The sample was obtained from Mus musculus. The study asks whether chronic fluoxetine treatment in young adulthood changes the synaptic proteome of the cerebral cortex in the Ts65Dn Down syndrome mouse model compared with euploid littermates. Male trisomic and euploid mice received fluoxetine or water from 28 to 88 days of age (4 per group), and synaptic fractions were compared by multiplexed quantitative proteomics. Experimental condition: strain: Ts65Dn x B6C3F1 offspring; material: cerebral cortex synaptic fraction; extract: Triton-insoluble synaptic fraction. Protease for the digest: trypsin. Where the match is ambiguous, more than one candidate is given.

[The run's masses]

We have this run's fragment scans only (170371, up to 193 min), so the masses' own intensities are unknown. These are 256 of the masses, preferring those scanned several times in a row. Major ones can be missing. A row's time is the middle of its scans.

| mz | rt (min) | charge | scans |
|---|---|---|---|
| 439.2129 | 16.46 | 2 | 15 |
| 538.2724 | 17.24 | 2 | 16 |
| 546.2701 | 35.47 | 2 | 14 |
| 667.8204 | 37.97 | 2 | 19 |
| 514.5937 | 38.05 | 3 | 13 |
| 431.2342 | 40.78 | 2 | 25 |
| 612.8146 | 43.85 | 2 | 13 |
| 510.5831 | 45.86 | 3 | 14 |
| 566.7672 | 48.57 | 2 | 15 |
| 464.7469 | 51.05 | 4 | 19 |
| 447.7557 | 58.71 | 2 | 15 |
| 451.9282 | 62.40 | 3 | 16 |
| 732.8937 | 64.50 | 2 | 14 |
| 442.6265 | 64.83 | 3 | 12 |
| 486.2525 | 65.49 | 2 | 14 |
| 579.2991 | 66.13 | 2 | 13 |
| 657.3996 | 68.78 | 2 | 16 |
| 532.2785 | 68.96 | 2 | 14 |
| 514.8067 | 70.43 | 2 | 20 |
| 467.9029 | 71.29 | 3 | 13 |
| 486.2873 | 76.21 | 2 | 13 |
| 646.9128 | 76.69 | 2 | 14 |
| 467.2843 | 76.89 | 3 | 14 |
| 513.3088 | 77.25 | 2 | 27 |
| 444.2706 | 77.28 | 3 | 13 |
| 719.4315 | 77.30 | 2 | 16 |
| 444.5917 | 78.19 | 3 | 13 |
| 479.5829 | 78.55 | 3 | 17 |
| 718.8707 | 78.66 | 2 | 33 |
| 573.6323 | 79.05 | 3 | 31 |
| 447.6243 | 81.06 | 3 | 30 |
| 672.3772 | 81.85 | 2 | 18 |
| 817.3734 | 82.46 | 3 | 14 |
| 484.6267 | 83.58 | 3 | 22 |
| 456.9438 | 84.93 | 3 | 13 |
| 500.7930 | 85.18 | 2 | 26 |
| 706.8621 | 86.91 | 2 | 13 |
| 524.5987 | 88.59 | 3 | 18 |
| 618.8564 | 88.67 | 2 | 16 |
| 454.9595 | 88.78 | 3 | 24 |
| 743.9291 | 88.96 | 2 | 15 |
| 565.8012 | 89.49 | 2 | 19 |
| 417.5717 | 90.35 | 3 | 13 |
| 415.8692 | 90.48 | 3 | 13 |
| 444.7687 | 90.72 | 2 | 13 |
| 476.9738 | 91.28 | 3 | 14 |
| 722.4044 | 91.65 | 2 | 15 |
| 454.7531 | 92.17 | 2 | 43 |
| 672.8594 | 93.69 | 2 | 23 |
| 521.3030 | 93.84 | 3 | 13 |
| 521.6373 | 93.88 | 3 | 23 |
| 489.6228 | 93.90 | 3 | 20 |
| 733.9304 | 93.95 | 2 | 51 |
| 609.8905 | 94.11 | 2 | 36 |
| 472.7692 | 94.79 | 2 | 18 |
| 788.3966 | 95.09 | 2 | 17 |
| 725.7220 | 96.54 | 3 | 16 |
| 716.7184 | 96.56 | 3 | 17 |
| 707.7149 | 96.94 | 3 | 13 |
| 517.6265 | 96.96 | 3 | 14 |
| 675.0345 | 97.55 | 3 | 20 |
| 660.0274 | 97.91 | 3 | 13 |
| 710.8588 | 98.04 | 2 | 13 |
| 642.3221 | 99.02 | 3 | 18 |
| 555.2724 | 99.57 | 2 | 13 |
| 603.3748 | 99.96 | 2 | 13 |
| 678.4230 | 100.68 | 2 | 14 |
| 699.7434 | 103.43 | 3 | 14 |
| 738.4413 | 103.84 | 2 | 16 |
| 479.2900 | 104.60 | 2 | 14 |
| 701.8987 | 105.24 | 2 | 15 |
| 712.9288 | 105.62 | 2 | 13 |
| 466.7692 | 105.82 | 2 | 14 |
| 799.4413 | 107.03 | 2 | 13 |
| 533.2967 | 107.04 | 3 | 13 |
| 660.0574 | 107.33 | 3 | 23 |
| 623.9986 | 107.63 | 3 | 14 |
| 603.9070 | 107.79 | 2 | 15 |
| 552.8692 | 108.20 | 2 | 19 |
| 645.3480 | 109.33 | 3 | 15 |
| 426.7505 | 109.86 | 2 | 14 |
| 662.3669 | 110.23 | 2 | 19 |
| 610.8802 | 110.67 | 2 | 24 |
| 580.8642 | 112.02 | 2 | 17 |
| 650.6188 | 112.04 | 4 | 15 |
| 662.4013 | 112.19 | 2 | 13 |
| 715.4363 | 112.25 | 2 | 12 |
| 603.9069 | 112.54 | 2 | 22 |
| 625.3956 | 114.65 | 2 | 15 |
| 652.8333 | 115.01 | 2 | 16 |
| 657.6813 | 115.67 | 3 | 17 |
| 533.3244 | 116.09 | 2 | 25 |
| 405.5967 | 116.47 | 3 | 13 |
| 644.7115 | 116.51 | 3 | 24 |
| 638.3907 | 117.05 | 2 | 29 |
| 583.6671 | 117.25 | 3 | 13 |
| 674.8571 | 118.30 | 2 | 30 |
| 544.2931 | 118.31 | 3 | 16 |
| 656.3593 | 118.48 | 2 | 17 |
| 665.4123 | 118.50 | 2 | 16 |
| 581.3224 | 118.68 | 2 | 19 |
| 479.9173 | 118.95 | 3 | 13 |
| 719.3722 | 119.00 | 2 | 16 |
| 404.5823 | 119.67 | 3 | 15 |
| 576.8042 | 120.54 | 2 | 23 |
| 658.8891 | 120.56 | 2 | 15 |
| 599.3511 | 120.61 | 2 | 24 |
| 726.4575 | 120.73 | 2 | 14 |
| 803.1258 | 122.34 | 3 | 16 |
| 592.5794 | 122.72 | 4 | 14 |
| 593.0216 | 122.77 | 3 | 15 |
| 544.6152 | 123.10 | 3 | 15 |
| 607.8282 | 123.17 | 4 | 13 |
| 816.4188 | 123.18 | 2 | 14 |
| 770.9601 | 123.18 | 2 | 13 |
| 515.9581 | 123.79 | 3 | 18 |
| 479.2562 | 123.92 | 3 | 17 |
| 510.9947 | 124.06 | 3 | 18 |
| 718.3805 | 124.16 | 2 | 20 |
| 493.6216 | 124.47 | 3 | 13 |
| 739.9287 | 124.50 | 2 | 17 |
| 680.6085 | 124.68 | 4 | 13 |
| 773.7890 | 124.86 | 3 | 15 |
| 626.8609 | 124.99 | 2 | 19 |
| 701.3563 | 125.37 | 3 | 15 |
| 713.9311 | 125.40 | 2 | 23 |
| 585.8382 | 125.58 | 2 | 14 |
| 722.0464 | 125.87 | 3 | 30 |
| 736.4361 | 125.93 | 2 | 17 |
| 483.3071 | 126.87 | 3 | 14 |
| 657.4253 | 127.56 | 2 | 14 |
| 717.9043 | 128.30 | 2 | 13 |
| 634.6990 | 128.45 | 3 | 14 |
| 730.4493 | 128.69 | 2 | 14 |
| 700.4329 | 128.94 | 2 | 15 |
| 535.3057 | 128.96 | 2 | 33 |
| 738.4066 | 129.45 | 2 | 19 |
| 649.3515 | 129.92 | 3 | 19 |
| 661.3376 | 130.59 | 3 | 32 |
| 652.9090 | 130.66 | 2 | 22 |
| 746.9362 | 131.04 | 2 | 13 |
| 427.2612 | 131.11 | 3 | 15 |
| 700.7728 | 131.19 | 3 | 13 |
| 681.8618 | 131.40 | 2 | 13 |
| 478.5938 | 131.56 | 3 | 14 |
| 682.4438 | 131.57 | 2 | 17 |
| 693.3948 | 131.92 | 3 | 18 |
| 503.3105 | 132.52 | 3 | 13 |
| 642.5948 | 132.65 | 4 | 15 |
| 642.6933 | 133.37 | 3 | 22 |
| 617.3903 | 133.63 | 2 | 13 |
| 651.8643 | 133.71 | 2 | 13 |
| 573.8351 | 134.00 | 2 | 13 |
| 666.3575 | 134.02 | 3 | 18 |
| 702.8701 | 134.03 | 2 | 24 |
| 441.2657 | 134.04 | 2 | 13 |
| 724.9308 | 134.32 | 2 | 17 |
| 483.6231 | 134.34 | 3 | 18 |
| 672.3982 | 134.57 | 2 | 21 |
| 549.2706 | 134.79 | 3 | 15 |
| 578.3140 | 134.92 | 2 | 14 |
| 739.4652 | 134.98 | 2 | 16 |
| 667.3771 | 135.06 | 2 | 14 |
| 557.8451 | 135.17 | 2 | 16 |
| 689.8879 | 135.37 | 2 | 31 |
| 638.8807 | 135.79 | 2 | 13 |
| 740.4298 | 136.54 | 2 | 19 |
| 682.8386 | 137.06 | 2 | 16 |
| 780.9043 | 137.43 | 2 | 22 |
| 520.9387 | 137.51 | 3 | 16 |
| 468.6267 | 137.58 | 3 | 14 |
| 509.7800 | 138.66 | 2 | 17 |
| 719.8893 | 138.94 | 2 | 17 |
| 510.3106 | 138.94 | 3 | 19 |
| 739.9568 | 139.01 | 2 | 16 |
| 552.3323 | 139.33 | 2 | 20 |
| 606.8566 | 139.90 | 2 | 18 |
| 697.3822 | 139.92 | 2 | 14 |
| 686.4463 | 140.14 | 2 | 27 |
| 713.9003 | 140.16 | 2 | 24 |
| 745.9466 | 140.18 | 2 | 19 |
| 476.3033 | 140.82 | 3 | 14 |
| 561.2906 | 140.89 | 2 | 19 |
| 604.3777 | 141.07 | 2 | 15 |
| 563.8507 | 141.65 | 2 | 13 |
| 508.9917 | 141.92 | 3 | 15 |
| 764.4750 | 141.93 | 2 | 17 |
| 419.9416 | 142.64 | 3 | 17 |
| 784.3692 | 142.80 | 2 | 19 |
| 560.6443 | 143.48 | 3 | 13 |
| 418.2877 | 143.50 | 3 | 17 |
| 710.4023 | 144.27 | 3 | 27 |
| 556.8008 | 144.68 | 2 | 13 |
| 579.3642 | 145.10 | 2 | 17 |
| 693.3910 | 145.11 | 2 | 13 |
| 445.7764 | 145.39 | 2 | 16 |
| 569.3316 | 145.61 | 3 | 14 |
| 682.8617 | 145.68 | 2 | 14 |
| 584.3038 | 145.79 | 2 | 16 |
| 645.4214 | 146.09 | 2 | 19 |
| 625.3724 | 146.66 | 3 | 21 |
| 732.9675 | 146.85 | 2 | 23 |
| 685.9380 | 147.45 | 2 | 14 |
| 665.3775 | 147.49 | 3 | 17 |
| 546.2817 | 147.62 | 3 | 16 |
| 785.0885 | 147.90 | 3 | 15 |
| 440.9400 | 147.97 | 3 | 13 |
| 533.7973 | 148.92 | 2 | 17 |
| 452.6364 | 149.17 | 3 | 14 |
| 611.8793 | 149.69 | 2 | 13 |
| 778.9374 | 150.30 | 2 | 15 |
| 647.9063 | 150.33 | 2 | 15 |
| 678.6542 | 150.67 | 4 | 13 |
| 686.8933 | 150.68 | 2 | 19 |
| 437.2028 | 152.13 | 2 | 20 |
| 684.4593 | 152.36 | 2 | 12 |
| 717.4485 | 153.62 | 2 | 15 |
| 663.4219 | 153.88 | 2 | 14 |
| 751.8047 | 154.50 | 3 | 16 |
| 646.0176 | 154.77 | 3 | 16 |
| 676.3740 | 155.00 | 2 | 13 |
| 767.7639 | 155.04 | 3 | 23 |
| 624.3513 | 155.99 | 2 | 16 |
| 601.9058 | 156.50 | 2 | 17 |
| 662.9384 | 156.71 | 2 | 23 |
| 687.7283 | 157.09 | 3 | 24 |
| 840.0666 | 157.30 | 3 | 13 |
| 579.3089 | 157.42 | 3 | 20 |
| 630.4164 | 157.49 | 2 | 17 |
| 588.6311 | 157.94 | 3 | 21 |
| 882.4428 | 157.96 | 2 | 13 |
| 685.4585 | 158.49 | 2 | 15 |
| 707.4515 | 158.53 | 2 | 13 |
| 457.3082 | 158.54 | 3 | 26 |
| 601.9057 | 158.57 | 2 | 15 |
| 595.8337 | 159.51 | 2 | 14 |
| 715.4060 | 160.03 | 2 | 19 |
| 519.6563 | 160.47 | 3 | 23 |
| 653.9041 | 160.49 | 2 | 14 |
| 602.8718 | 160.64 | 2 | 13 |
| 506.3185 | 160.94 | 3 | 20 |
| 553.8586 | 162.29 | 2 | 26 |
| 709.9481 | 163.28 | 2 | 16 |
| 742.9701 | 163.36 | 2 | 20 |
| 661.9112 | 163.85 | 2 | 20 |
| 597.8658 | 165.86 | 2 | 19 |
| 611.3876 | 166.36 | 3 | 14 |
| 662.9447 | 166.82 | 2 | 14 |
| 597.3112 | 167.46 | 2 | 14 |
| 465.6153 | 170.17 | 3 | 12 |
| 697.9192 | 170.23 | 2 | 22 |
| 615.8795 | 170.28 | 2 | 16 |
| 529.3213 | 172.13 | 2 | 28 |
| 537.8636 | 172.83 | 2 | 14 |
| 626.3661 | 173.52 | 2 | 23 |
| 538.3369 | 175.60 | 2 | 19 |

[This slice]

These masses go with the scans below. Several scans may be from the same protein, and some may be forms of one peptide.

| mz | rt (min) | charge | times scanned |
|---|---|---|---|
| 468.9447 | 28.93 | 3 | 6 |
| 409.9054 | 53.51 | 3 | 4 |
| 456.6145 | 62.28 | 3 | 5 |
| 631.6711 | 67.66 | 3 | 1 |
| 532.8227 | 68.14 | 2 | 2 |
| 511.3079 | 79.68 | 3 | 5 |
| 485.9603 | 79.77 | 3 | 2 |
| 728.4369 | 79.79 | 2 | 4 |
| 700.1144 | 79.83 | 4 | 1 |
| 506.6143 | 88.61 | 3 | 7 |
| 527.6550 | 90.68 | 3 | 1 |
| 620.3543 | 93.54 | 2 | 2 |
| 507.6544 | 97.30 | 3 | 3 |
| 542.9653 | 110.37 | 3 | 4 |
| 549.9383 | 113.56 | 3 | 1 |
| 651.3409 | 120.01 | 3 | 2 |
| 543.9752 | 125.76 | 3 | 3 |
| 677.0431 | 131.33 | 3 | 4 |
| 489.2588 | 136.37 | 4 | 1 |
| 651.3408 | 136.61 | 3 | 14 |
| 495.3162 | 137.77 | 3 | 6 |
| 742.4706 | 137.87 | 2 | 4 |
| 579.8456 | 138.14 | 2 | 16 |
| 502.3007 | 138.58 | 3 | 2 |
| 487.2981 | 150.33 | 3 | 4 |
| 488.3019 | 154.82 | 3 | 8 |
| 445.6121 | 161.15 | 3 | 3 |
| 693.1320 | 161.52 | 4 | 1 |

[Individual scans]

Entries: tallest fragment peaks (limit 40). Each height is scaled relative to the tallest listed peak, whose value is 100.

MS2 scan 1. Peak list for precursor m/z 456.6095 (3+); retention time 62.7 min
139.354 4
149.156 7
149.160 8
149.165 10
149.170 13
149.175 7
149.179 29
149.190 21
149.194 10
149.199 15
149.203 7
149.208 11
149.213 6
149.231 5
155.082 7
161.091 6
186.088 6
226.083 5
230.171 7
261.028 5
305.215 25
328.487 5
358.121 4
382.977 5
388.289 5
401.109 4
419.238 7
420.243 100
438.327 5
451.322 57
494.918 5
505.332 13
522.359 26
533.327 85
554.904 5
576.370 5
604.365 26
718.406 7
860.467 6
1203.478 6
Top candidate: (+304.21)-DIANQAK(+304.21)
How sure: 0.99
Fragment ions: internal-AN (186.088), cleaved tag (305.215), b1 (420.243), y1 (451.322), a2 (505.332), y2 (522.359), b2 (533.327), a3 (576.370), b3 (604.365), b4 (718.406)

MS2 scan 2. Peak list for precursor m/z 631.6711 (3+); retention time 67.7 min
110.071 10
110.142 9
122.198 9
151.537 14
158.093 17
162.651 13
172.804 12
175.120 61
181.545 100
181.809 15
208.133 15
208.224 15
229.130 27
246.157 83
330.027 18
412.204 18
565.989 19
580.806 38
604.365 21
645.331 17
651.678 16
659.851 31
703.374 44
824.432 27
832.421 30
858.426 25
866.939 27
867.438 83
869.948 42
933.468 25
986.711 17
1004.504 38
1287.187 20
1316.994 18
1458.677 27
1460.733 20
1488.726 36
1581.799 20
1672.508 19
Top candidate: (+304.21)-LGEERATEAGSLEAR
How sure: 0.99
Fragment ions: y1-NH3 (158.093), y1 (175.120), y2-NH3 (229.130), y2 (246.157), y11^2+ (580.806), b3 (604.365), y12^2+ (645.331), b10^2+ (659.851), y7 (703.374), b13^2+ (824.432), y8 (832.421), y9 (933.468), y10 (1004.504), y14-NH3 (1458.677)

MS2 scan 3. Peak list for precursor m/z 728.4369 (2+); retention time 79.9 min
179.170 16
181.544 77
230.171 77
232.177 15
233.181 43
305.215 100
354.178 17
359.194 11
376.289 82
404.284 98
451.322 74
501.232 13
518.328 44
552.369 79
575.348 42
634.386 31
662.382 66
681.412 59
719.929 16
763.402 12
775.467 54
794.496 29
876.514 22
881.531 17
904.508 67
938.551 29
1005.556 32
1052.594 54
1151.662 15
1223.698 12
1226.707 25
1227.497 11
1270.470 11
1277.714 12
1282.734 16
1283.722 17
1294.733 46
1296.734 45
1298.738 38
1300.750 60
Top candidate: (+304.21)-VNGSLETK(+304.21)
How sure: 0.99
Fragment ions: cleaved tag (305.215), a1 (376.289), b1 (404.284), y1 (451.322), b2 (518.328), y2 (552.369), b3 (575.348), a4 (634.386), b4 (662.382), y3 (681.412), p-NH3^2+ (719.929), b5 (775.467), y4 (794.496), a6 (876.514), y5 (881.531), b6 (904.508), y6 (938.551), b7 (1005.556), y7 (1052.594)

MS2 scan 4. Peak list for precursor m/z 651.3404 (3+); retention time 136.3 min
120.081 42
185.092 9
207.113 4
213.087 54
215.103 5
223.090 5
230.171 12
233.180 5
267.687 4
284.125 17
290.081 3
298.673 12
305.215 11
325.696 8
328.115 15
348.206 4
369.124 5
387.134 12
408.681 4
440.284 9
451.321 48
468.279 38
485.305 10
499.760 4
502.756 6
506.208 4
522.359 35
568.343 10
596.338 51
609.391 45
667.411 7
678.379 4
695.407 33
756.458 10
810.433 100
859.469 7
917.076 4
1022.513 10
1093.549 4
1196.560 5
Top candidate: (+304.21)-YQVDPDACFSAK(+304.21)
How sure: 0.99
Fragment ions: F immonium (120.081), internal-DP-CO (185.092), internal-DP (213.087), internal-VD (215.103), internal-PDA (284.125), internal-DAC (290.081), cleaved tag (305.215), internal-DPD (328.115), internal-PDAC (387.134), a1 (440.284), y1 (451.321), b1 (468.279), y2 (522.359), a2 (568.343), b2 (596.338), y3 (609.391), a3 (667.411), b3-NH3 (678.379), b3 (695.407), y4 (756.458), b4 (810.433), y5 (859.469), b6 (1022.513), b7 (1093.549), b8 (1196.560)

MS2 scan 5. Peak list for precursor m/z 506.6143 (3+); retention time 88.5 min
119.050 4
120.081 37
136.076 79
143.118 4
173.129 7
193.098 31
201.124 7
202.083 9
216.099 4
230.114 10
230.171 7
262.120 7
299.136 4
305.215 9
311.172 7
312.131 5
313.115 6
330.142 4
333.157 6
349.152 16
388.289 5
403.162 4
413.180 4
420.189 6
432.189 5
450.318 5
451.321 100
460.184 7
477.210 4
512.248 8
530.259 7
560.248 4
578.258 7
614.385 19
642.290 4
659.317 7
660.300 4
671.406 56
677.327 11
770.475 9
Top candidate: VTQSNFAVGYK(+304.21)
How sure: 0.99
Fragment ions: F immonium (120.081), Y immonium (136.076), a2 (173.129), b2 (201.124), internal-SN (202.083), internal-QS (216.099), internal-TQ (230.114), internal-NF (262.120), cleaved tag (305.215), b3-H2O (311.172), internal-QSN-H2O (312.131), internal-QSN (330.142), internal-NFA (333.157), internal-SNF (349.152), internal-SNFA (420.189), y1 (451.321), internal-QSNF (477.210), b5-H2O (512.248), b5 (530.259), y2 (614.385), b6-H2O (659.317), b6-NH3 (660.300), y3 (671.406), b6 (677.327), y4 (770.475)

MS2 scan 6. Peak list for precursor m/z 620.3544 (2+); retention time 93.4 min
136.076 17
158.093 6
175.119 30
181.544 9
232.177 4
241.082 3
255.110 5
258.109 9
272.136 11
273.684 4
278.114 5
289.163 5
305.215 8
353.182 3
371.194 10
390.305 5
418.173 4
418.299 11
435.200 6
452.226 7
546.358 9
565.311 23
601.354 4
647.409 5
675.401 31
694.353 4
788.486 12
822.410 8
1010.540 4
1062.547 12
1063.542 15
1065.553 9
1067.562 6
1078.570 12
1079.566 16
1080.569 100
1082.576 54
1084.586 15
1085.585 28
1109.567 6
Top candidate: (+304.21)-LQEIYNR
How sure: 0.99
Fragment ions: Y immonium (136.076), y1-NH3 (158.093), y1 (175.119), y2-NH3 (272.136), y2 (289.163), cleaved tag (305.215), internal-QEI-H2O (353.182), internal-QEI (371.194), a1 (390.305), b1 (418.299), y3-NH3 (435.200), y3 (452.226), b2 (546.358), y4 (565.311), a3 (647.409), b3 (675.401), y5 (694.353), b4 (788.486), y6 (822.410)

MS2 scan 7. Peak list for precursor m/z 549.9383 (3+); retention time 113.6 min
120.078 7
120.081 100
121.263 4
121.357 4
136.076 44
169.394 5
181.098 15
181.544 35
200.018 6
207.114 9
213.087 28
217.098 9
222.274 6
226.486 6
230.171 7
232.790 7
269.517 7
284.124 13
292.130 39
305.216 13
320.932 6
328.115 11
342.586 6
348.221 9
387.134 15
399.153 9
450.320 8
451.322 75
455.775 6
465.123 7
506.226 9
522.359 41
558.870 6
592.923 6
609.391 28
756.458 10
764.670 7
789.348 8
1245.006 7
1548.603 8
Compared with scan 4, this peptide measures about 304.21 Da lighter. Recurring here: that scan's y1, y2, y3 and y4. Shifted by that mass: scan 4's b2 to 292.130, b4 to 506.226, b7 to 789.348.
Top candidate: YQVDPDACFSAK(+304.21)
How sure: 0.99
Fragment ions: F immonium (120.081), Y immonium (136.076), internal-DP (213.087), internal-PDA (284.124), b2 (292.130), cleaved tag (305.216), internal-DPD (328.115), internal-PDAC (387.134), internal-DPDA (399.153), y1 (451.322), b4 (506.226), y2 (522.359), y3 (609.391), y4 (756.458), b7 (789.348)

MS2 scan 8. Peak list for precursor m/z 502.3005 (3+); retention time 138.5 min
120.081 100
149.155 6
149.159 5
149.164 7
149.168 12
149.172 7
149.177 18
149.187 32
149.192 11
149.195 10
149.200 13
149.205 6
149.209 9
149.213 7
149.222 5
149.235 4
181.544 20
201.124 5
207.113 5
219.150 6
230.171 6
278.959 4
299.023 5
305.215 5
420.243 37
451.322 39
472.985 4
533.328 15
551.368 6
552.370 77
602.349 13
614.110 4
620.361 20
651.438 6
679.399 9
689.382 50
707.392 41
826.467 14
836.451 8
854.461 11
Top candidate: (+304.21)-DLSSFVTK(+304.21)
How sure: 0.99
Fragment ions: F immonium (120.081), internal-LS (201.124), cleaved tag (305.215), b1 (420.243), y1 (451.322), b2 (533.328), y2 (552.370), b3-H2O (602.349), b3 (620.361), y3 (651.438), a4 (679.399), b4-H2O (689.382), b4 (707.392), a5 (826.467), b5-H2O (836.451), b5 (854.461)

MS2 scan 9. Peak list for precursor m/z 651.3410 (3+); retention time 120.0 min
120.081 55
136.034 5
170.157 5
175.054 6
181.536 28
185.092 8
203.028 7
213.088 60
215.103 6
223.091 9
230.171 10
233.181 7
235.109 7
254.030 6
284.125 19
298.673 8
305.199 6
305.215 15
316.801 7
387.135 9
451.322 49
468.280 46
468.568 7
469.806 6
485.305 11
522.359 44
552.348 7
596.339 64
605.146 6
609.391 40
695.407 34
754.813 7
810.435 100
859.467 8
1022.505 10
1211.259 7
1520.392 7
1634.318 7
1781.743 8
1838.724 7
The same precursor as scan 4, but 16 min earlier. The peaks in common include scan 4's b1, b2, b3, b4, y1, y2, y3 and y5.
Top candidate: (+304.21)-YQVDPDACFSAK(+304.21)
How sure: 0.99
Fragment ions: F immonium (120.081), internal-AC (175.054), internal-DP-CO (185.092), internal-DP (213.088), internal-VD (215.103), internal-FS (235.109), internal-PDA (284.125), y3^2+ (305.199), cleaved tag (305.215), internal-PDAC (387.135), y1 (451.322), b1 (468.280), y2 (522.359), b2 (596.339), y3 (609.391), b3 (695.407), b4 (810.435), y5 (859.467)

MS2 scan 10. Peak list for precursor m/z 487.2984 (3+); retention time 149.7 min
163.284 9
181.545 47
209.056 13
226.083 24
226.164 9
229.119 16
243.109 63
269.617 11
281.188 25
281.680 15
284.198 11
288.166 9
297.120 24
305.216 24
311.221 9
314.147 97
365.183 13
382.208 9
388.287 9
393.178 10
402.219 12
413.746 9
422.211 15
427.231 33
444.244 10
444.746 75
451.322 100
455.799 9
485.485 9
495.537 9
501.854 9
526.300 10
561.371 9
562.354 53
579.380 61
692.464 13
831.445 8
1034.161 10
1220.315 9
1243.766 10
Top candidate: NQALVELLQK(+304.21)
How sure: 0.99
Fragment ions: b2-NH3 (226.083), y1^2+ (226.164), internal-VE (229.119), b2 (243.109), y2-NH3^2+ (281.680), internal-ALV (284.198), b3-NH3 (297.120), cleaved tag (305.216), b3 (314.147), b4 (427.231), y1 (451.322), b5 (526.300), y2-H2O (561.371), y2-NH3 (562.354), y2 (579.380), y3 (692.464)

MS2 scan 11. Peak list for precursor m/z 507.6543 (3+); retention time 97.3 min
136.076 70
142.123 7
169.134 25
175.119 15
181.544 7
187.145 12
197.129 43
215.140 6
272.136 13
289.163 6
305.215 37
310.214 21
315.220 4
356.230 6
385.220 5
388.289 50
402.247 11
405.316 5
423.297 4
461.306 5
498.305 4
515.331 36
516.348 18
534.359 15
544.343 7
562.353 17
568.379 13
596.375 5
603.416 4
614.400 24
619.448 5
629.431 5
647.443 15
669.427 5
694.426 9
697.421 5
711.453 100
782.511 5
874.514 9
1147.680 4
Top candidate: ITK(+304.21)YPVLINR
How sure: 0.99
Fragment ions: Y immonium (136.076), y1 (175.119), a2 (187.145), b2-H2O (197.129), b2 (215.140), y2-NH3 (272.136), y2 (289.163), cleaved tag (305.215), internal-PVL (310.214), b3-H2O^2+ (315.220), y6^2+ (356.230), y3-NH3 (385.220), y3 (402.247), internal-PVLI (423.297), y4-NH3 (498.305), y4 (515.331), internal-TK(+304.21)-H2O (516.348), internal-TK(+304.21) (534.359), internal-K(+304.21)Y-CO (568.379), internal-K(+304.21)Y (596.375), y5 (614.400), a3 (619.448), b3-H2O (629.431), b3 (647.443), y6-NH3 (694.426), internal-TK(+304.21)Y (697.421), y6 (711.453), y7 (874.514)

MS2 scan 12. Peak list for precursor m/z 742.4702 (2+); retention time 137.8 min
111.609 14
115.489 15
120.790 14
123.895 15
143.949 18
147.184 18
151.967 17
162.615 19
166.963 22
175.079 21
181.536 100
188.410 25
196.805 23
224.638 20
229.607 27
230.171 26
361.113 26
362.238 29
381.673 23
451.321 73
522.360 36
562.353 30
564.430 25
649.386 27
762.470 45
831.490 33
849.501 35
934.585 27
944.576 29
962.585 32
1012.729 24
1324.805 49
Top candidate: (+304.21)-GLSSLSLAK(+304.21)
How sure: 0.99
Fragment ions: b1 (362.238), y1 (451.321), y2 (522.360), b3 (562.353), b4 (649.386), b5 (762.470), b6-H2O (831.490), b6 (849.501), b7-H2O (944.576), b7 (962.585)

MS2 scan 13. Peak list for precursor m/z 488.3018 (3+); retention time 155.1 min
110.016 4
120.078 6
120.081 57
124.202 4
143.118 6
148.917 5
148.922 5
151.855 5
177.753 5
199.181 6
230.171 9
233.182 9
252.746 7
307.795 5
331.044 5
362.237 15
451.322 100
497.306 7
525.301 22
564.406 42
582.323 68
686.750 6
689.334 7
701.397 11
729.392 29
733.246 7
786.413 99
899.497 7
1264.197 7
Top candidate: (+304.21)-GYGFGLIK(+304.21)
How sure: 0.99
Fragment ions: F immonium (120.081), b1 (362.237), y1 (451.322), a2 (497.306), b2 (525.301), y2 (564.406), b3 (582.323), a4 (701.397), b4 (729.392), b5 (786.413), b6 (899.497)

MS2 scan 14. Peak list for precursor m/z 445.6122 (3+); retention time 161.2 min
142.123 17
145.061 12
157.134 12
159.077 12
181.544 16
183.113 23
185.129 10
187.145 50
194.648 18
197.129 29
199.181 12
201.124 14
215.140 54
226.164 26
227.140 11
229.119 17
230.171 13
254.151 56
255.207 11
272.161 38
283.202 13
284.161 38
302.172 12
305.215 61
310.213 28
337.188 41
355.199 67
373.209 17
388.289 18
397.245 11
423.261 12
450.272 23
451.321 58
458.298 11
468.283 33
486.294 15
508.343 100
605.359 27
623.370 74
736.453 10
Top candidate: LTLSALLDGK(+304.21)
How sure: 0.50
Lower-ranked matches: LTLSALIDGK(+304.21) (0.50)
These differ only by I and L, which have the same mass.
Fragment ions under the best match: internal-AL-CO (157.134), internal-SA (159.077), internal-LS-H2O (183.113), internal-AL (185.129), a2 (187.145), b2-H2O (197.129), internal-LS (201.124), b2 (215.140), y1^2+ (226.164), internal-LD (229.119), internal-LSA-H2O (254.151), internal-LSA (272.161), internal-TLS-H2O (284.161), internal-TLS (302.172), cleaved tag (305.215), b3-H2O (310.213), internal-TLSA (373.209), b4-H2O (397.245), y1 (451.321), a5 (458.298), b5-H2O (468.283), b5 (486.294), y2 (508.343), y3-H2O (605.359), y3 (623.370), y4 (736.453)

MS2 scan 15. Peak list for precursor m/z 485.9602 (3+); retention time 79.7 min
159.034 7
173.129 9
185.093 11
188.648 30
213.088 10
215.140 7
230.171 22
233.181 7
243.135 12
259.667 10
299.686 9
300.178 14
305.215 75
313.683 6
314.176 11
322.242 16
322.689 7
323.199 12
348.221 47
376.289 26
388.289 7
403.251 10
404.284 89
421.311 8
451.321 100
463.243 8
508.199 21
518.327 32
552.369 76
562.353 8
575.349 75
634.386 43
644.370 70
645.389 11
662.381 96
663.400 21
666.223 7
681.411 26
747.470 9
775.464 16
The same neutral mass as scan 3, at another charge and at about the same time. The peaks in common include that scan's b1, b2, b3, b4, b5, y1, y2 and y3.
Top candidate: (+304.21)-VNGSLETK(+304.21)
How sure: 0.99
Fragment ions: internal-LE-CO (215.140), internal-LE (243.135), cleaved tag (305.215), a1 (376.289), b1 (404.284), y1 (451.321), b2 (518.327), y2 (552.369), b3 (575.349), a4 (634.386), b4-H2O (644.370), b4 (662.381), y3-H2O (663.400), y3 (681.411), a5 (747.470), b5 (775.464)

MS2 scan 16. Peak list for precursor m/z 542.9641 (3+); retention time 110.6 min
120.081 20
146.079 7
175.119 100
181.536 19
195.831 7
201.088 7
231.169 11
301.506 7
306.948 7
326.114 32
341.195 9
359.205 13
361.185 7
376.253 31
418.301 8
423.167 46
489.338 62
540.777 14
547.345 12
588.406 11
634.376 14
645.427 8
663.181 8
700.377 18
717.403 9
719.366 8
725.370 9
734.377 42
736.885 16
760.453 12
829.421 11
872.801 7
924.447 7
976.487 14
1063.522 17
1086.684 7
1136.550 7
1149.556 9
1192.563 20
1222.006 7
Top candidate: (+304.21)-LESFESLRGER
How sure: 0.99
Fragment ions: F immonium (120.081), y1 (175.119), y6^2+ (359.205), y3 (361.185), b1 (418.301), y9^2+ (540.777), b2 (547.345), b3 (634.376), y6-NH3 (700.377), y6 (717.403), y7-NH3 (829.421), y8-NH3 (976.487), y9-NH3 (1063.522), y10-NH3 (1192.563)

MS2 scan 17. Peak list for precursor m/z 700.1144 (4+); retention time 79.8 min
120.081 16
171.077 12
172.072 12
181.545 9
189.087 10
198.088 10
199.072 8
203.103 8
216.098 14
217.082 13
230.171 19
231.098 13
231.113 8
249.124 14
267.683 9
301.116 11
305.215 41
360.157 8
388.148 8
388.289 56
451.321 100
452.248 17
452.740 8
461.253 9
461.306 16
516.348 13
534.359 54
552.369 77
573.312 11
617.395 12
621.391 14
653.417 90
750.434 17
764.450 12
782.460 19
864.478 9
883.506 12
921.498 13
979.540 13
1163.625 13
Top candidate: TK(+304.21)SENGLEFTSSGSANTETTK(+304.21)
How sure: 0.99
Fragment ions: F immonium (120.081), internal-TS-H2O (171.077), internal-NG (172.072), internal-TS (189.087), internal-NT-H2O (198.088), internal-SE-H2O (199.072), internal-TT (203.103), internal-NT (216.098), internal-SE (217.082), internal-TE (231.098), internal-FT-H2O (231.113), internal-FT (249.124), b2^2+ (267.683), internal-ENG (301.116), cleaved tag (305.215), internal-SENG (388.148), y1 (451.321), b6-H2O^2+ (452.248), b6-NH3^2+ (452.740), b6^2+ (461.253), b2-H2O (516.348), b2 (534.359), y2 (552.369), b8-H2O^2+ (573.312), b3 (621.391), y3 (653.417), b4 (750.434), y4-H2O (764.450), y4 (782.460), b5 (864.478), y5 (883.506), b6 (921.498), y6-H2O (979.540), b8 (1163.625)

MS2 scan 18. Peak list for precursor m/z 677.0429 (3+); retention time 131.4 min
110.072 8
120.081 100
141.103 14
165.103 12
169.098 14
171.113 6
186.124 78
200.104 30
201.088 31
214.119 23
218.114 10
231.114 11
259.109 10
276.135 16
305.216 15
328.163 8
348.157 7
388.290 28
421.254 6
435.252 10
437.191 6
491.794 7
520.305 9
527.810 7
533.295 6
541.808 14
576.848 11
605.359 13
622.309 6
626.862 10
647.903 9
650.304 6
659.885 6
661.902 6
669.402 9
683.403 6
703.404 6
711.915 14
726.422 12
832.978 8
Top candidate: NVNAGGHK(+304.21)LGLGLEFQA
How sure: 0.99
Fragment ions: H immonium (110.072), F immonium (120.081), internal-LG (171.113), a2 (186.124), y2-H2O (200.104), y2-NH3 (201.088), b2 (214.119), y2 (218.114), internal-FQ (276.135), cleaved tag (305.216), b3 (328.163), y3-NH3 (348.157), b8-NH3^2+ (533.295), b8^2+ (541.808), a7 (622.309), b10^2+ (626.862), b7 (650.304), b11^2+ (683.403), b12-NH3^2+ (703.404), b12^2+ (711.915), b14^2+ (832.978)

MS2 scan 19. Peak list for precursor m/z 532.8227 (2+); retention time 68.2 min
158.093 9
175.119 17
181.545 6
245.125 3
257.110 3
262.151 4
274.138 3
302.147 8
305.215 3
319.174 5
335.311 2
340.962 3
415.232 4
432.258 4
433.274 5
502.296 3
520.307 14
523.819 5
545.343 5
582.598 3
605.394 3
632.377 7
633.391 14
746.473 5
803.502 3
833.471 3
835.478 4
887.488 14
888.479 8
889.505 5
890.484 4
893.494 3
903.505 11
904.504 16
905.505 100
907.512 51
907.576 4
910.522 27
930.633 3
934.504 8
Top candidate: (+304.21)-QSLLGSR
How sure: 0.99
Fragment ions: y1-NH3 (158.093), y1 (175.119), y2-NH3 (245.125), y2 (262.151), y3-NH3 (302.147), cleaved tag (305.215), y3 (319.174), y4-NH3 (415.232), y4 (432.258), b1 (433.274), b2-H2O (502.296), b2 (520.307), p-H2O^2+ (523.819), y5 (545.343), a3 (605.394), y6 (632.377), b3 (633.391), b4 (746.473), b5 (803.502)

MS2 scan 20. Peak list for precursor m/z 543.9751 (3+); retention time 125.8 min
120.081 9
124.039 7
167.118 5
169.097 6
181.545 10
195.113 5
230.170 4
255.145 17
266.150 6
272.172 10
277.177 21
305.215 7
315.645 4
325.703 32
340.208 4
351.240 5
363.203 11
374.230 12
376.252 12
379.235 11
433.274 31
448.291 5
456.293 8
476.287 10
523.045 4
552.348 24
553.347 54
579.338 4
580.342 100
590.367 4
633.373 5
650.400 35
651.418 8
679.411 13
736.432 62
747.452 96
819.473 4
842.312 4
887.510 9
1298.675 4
Top candidate: (+304.21)-AGFVGM(+15.99)PPPALPR
How sure: 0.99
Fragment ions: F immonium (120.081), internal-PP-CO (167.118), internal-PA (169.097), internal-PP (195.113), y2-NH3 (255.145), internal-PPA (266.150), y2 (272.172), y5^2+ (277.177), cleaved tag (305.215), y6^2+ (325.703), internal-PPPA (363.203), y7^2+ (374.230), b1 (376.252), internal-PPAL (379.235), b2 (433.274), y4 (456.293), internal-PPPAL (476.287), a3 (552.348), y5 (553.347), b3 (580.342), y6-NH3 (633.373), y6 (650.400), a4 (651.418), b4 (679.411), b5 (736.432), y7 (747.452), b6-CH4SO (819.473), y9-CH4SO (887.510)

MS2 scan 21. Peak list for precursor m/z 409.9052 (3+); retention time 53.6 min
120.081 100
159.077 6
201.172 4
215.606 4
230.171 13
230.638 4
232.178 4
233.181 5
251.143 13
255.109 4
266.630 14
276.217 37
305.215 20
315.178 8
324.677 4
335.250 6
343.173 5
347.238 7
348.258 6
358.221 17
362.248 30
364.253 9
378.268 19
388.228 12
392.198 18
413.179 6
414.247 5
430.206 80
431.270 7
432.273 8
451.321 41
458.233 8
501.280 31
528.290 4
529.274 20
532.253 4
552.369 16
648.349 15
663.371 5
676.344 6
Top candidate: SARDVFTK(+304.21)
How sure: 0.99
Fragment ions: F immonium (120.081), b2 (159.077), b4^2+ (215.606), cleaved tag (305.215), b3 (315.178), internal-ARD (343.173), b4-NH3 (413.179), b4 (430.206), y1 (451.321), a5 (501.280), b5 (529.274), y2 (552.369), a6 (648.349), b6 (676.344)

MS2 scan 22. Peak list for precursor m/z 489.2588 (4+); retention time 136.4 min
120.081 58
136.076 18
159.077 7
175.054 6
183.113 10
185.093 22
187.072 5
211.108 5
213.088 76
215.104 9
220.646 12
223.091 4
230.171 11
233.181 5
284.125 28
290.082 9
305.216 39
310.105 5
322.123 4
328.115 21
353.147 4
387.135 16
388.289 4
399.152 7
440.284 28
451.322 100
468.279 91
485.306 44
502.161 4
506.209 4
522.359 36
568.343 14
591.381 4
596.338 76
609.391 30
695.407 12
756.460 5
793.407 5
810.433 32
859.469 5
Top candidate: (+304.21)-YQVDPDACFSAK(+304.21) isolated at M+2
How sure: 0.99
Fragment ions: F immonium (120.081), Y immonium (136.076), internal-SA (159.077), internal-AC (175.054), internal-DP-CO (185.093), internal-DA (187.072), internal-DP (213.088), internal-VD (215.104), internal-PDA (284.125), internal-DAC (290.082), cleaved tag (305.216), internal-ACF (322.123), internal-DPD (328.115), internal-PDAC (387.135), internal-DPDA (399.152), a1 (440.284), y1 (451.322), b1 (468.279), y2 (522.359), a2 (568.343), y3-H2O (591.381), b2 (596.338), y3 (609.391), b3 (695.407), y4 (756.460), b4-NH3 (793.407), b4 (810.433), y5 (859.469)

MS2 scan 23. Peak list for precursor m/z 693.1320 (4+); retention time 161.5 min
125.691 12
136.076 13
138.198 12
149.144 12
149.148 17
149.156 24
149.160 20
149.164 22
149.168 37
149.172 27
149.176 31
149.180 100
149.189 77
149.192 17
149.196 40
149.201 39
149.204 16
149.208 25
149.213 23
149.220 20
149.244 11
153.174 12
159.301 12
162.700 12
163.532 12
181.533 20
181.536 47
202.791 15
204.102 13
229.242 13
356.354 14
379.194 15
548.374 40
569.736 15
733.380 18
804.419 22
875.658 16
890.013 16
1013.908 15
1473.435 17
Top candidate: (+304.21)-QGQDAIPPPDPGEQIFNLPK(+304.21)
How sure: 0.60
Fragment ions: y2 (548.374), b4 (733.380), b5 (804.419)

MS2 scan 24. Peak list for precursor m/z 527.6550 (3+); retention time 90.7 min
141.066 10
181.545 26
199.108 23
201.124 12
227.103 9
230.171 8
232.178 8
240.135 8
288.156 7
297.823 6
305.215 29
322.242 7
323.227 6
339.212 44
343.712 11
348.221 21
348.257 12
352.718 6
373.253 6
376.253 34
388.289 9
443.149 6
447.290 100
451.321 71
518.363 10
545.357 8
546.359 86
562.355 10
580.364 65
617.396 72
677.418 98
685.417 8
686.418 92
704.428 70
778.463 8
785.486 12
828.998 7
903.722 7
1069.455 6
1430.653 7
Top candidate: (+304.21)-AAVASVTPEK(+304.21)
How sure: 0.99
Fragment ions: internal-TP (199.108), internal-VT (201.124), internal-PE (227.103), internal-SVT (288.156), cleaved tag (305.215), y3^2+ (339.212), a1 (348.257), b1 (376.253), b2 (447.290), y1 (451.321), a3 (518.363), b3 (546.359), y2-H2O (562.355), y2 (580.364), b4 (617.396), y3 (677.418), b5-H2O (686.418), b5 (704.428), y4 (778.463), b6-H2O (785.486)

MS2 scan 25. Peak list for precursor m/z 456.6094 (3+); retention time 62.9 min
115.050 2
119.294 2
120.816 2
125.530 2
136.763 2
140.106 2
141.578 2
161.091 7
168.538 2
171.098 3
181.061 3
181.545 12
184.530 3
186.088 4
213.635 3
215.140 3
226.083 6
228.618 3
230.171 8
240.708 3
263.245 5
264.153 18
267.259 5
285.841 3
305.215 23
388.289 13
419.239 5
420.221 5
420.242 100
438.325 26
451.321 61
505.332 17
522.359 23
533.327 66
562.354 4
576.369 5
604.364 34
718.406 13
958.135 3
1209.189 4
Same precursor as scan 1 and at about the same time. The peaks in common include that scan's b1, b2, b3, b4, y1 and y2.
Top candidate: (+304.21)-DIANQAK(+304.21)
How sure: 0.99
Fragment ions: internal-AN (186.088), cleaved tag (305.215), b1 (420.242), y1 (451.321), a2 (505.332), y2 (522.359), b2 (533.327), a3 (576.369), b3 (604.364), b4 (718.406)

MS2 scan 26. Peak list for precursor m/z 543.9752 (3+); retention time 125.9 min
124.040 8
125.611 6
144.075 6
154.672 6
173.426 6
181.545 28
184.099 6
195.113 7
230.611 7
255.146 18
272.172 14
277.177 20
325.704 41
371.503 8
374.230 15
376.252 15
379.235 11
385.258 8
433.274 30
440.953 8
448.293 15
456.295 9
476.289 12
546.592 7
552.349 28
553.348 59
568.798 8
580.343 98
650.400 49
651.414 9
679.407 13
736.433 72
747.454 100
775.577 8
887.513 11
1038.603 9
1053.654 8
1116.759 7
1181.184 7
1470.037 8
Same precursor as scan 20 and at about the same time. Recurring here: that scan's y2, y4, y5, y5^2+, y6, y6^2+, y7 and y7^2+.
Top candidate: (+304.21)-AGFVGM(+15.99)PPPALPR
How sure: 0.99
Fragment ions: internal-PP (195.113), y2-NH3 (255.146), y2 (272.172), y5^2+ (277.177), y6^2+ (325.704), y7^2+ (374.230), b1 (376.252), internal-PPAL (379.235), y3 (385.258), b2 (433.274), y4 (456.295), internal-PPPAL (476.289), a3 (552.349), y5 (553.348), b3 (580.343), y6 (650.400), a4 (651.414), b4 (679.407), b5 (736.433), y7 (747.454), y9-CH4SO (887.513)

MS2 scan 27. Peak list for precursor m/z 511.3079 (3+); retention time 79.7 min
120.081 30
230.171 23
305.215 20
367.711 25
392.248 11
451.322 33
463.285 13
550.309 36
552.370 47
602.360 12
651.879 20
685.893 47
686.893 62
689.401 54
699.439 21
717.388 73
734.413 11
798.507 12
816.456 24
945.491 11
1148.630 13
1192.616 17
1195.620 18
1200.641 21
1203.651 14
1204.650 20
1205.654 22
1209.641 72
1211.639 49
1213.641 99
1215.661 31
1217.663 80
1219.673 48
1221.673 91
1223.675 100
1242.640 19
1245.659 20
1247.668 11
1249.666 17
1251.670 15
Compared with scan 21, the neutral mass is about 304.21 Da heavier. Shared peaks include scan 21's y1 and y2. Shifted by that mass, divided by the ion's charge: scan 21's b2 to 463.285, b4 to 734.413, b4^2+ to 367.711.
Top candidate: (+304.21)-SARDVFTK(+304.21)
How sure: 0.99
Fragment ions: F immonium (120.081), cleaved tag (305.215), b4^2+ (367.711), b1 (392.248), y1 (451.322), b2 (463.285), y2 (552.370), b3-NH3 (602.360), y3 (699.439), b4-NH3 (717.388), b4 (734.413), y4 (798.507), b5-NH3 (816.456)

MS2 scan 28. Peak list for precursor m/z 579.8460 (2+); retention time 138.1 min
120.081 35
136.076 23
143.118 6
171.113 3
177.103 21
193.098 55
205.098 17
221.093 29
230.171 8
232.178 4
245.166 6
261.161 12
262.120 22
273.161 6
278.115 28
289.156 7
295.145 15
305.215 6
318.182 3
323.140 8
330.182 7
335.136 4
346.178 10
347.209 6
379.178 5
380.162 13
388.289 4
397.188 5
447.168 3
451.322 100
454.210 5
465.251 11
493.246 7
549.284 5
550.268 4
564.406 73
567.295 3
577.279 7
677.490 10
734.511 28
Against scan 13, the neutral mass is about 304.21 Da lighter. Recurring here: scan 13's y1 and y2. Shifted by that mass: scan 13's b2 to 221.093, b3 to 278.115.
Top candidate: GYGFGLIK(+304.21)
How sure: 0.99
Fragment ions: F immonium (120.081), Y immonium (136.076), internal-GL-CO (143.118), internal-GL (171.113), internal-GF-CO (177.103), a2 (193.098), internal-GF (205.098), b2 (221.093), internal-GFG (262.120), b3 (278.115), cleaved tag (305.215), internal-FGL (318.182), y1 (451.322), y2 (564.406), b6-H2O (577.279), y3 (677.490), y4 (734.511)

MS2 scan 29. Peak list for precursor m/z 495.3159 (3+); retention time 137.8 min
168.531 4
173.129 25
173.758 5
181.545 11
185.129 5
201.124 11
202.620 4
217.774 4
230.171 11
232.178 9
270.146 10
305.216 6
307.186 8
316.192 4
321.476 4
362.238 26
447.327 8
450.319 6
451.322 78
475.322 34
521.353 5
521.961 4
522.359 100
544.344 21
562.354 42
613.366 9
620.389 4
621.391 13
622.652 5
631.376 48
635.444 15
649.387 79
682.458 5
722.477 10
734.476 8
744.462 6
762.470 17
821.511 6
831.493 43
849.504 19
The same neutral mass as scan 12, in a different charge state and at about the same time. Shared peaks include that scan's b1, b3, b4, b5, b6, y1 and y2.
Top candidate: (+304.21)-GLSSLSLAK(+304.21)
How sure: 0.99
Fragment ions: internal-LS-CO (173.129), internal-LA (185.129), internal-LS (201.124), cleaved tag (305.216), b1 (362.238), a2 (447.327), y1 (451.322), b2 (475.322), y2 (522.359), b3-H2O (544.344), b3 (562.354), a4 (621.391), b4-H2O (631.376), y3 (635.444), b4 (649.387), y4 (722.477), a5 (734.476), b5-H2O (744.462), b5 (762.470), a6 (821.511), b6-H2O (831.493), b6 (849.504)

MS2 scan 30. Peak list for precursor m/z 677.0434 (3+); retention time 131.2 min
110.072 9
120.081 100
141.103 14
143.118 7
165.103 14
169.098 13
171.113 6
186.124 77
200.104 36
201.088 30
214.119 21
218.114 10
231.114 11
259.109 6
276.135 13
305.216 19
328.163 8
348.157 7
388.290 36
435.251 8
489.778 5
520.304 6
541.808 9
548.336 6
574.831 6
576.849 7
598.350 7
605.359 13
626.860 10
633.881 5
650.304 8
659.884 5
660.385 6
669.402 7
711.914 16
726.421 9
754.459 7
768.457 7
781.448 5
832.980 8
Same precursor as scan 18 and at about the same time. The peaks in common include that scan's b2, b3, b7, b8^2+, b10^2+, b12^2+, b14^2+ and y2.
Top candidate: NVNAGGHK(+304.21)LGLGLEFQA
How sure: 0.99
Fragment ions: H immonium (110.072), F immonium (120.081), internal-LG-CO (143.118), internal-LG (171.113), a2 (186.124), y2-H2O (200.104), y2-NH3 (201.088), b2 (214.119), y2 (218.114), internal-FQ (276.135), cleaved tag (305.216), b3 (328.163), y3-NH3 (348.157), b8^2+ (541.808), b9^2+ (598.350), b10^2+ (626.860), b7 (650.304), b12^2+ (711.914), b13^2+ (768.457), b14^2+ (832.980)

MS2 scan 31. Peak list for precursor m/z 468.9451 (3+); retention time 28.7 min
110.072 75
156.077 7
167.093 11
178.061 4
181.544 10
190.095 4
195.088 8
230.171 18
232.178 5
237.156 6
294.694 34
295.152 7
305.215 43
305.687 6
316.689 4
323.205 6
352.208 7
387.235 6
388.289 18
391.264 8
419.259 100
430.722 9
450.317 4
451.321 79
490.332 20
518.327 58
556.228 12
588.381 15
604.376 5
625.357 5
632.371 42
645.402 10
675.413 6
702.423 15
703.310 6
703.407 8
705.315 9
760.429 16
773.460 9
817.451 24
Top candidate: (+304.21)-NVNAGGHK(+304.21)
How sure: 0.99
Fragment ions: H immonium (110.072), internal-GH-CO (167.093), internal-GH (195.088), y2^2+ (294.694), cleaved tag (305.215), y3^2+ (323.205), y5^2+ (387.235), a1 (391.264), b1 (419.259), y1 (451.321), a2 (490.332), b2 (518.327), y2 (588.381), a3 (604.376), b3 (632.371), y3 (645.402), a4 (675.413), y4 (702.423), b4 (703.407), b5 (760.429), y5 (773.460), b6 (817.451)

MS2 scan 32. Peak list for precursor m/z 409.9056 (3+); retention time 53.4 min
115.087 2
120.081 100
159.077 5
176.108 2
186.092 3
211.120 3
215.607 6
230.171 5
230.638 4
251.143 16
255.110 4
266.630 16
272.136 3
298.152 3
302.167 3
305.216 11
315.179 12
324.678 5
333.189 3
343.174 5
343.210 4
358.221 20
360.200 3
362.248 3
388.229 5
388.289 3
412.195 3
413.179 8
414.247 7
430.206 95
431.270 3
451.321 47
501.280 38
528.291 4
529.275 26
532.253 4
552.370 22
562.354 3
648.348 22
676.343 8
Same precursor as scan 21 and at about the same time. The peaks in common include scan 21's b2, b3, b4, b4^2+, b5, b6, y1 and y2.
Top candidate: SARDVFTK(+304.21)
How sure: 0.99
Fragment ions: F immonium (120.081), b2 (159.077), b4^2+ (215.607), internal-RD (272.136), b3-NH3 (298.152), cleaved tag (305.216), b3 (315.179), internal-ARD (343.174), b4-H2O (412.195), b4-NH3 (413.179), b4 (430.206), y1 (451.321), a5 (501.280), b5 (529.275), y2 (552.370), a6 (648.348), b6 (676.343)

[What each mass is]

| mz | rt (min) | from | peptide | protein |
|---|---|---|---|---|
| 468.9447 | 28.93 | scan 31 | (+304.21)-NVNAGGHK(+304.21) | Vdac1 |
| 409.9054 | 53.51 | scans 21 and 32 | SARDVFTK(+304.21) | Vdac1 |
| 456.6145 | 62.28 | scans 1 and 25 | (+304.21)-DIANQAK(+304.21) | Arhgef2 |
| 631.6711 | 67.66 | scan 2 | (+304.21)-LGEERATEAGSLEAR | Arhgef2 |
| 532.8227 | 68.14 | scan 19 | (+304.21)-QSLLGSR | Arhgef2 |
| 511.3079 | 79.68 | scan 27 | (+304.21)-SARDVFTK(+304.21) | Vdac1 |
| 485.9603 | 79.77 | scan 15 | (+304.21)-VNGSLETK(+304.21) | Vdac1 |
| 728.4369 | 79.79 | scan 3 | (+304.21)-VNGSLETK(+304.21) | Vdac1 |
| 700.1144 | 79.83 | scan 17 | TK(+304.21)SENGLEFTSSGSANTETTK(+304.21) | Vdac1 |
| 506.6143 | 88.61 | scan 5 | VTQSNFAVGYK(+304.21) | Vdac1 |
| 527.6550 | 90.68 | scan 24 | (+304.21)-AAVASVTPEK(+304.21) | Arhgef2 |
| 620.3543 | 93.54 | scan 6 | (+304.21)-LQEIYNR | Arhgef2 |
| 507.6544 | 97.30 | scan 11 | ITK(+304.21)YPVLINR | Arhgef2 |
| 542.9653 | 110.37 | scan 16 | (+304.21)-LESFESLRGER | Arhgef2 |
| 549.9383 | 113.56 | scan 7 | YQVDPDACFSAK(+304.21) | Vdac1 |
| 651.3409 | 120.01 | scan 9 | (+304.21)-YQVDPDACFSAK(+304.21) | Vdac1 |
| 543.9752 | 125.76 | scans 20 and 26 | (+304.21)-AGFVGM(+15.99)PPPALPR | Arhgef2 |
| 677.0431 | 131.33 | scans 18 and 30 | NVNAGGHK(+304.21)LGLGLEFQA | Vdac1 |
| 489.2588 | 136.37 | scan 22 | (+304.21)-YQVDPDACFSAK(+304.21) isolated at M+2 | Vdac1 |
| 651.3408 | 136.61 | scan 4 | (+304.21)-YQVDPDACFSAK(+304.21) | Vdac1 |
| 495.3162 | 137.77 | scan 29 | (+304.21)-GLSSLSLAK(+304.21) | Arhgef2 |
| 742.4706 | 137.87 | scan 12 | (+304.21)-GLSSLSLAK(+304.21) | Arhgef2 |
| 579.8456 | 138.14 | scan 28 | GYGFGLIK(+304.21) | Vdac1 |
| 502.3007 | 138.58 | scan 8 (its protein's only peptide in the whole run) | (+304.21)-DLSSFVTK(+304.21) | Kif3b (or a close relative) (rests on one peptide) |
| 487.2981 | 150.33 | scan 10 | NQALVELLQK(+304.21) | Arhgef2 |
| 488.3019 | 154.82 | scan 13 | (+304.21)-GYGFGLIK(+304.21) | Vdac1 |
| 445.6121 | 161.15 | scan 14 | LTLSALLDGK(+304.21) (I or L uncertain) | Vdac1 (or a close relative) |
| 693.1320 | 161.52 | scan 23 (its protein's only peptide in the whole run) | (+304.21)-QGQDAIPPPDPGEQIFNLPK(+304.21) (uncertain) | Mapre2, if the peptide is right (rests on one peptide) |

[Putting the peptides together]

- Scans 1, 2, 6, 10, 11, 12, 16, 19, 20, 24, 25, 26 and 29: 10 peptides of Rho guanine nucleotide exchange factor 2 (Arhgef2, Q60875). These scans cover residues 132-138, 140-148, 392-401, 443-449, 531-537, 602-611, 627-639, 644-654, 789-798 and 823-837 of its 985 residues.
- Scans 3, 4, 5, 7, 9, 13, 14, 15, 17, 18, 21, 22, 27, 28, 30, 31 and 32: 9 peptides of Non-selective voltage-gated ion channel VDAC1 (Vdac1, Q60932). These scans cover residues 26-41, 46-74, 177-187, 238-249 and 270-296 of its 296 residues. 1 of the peptides could also come from a close relative.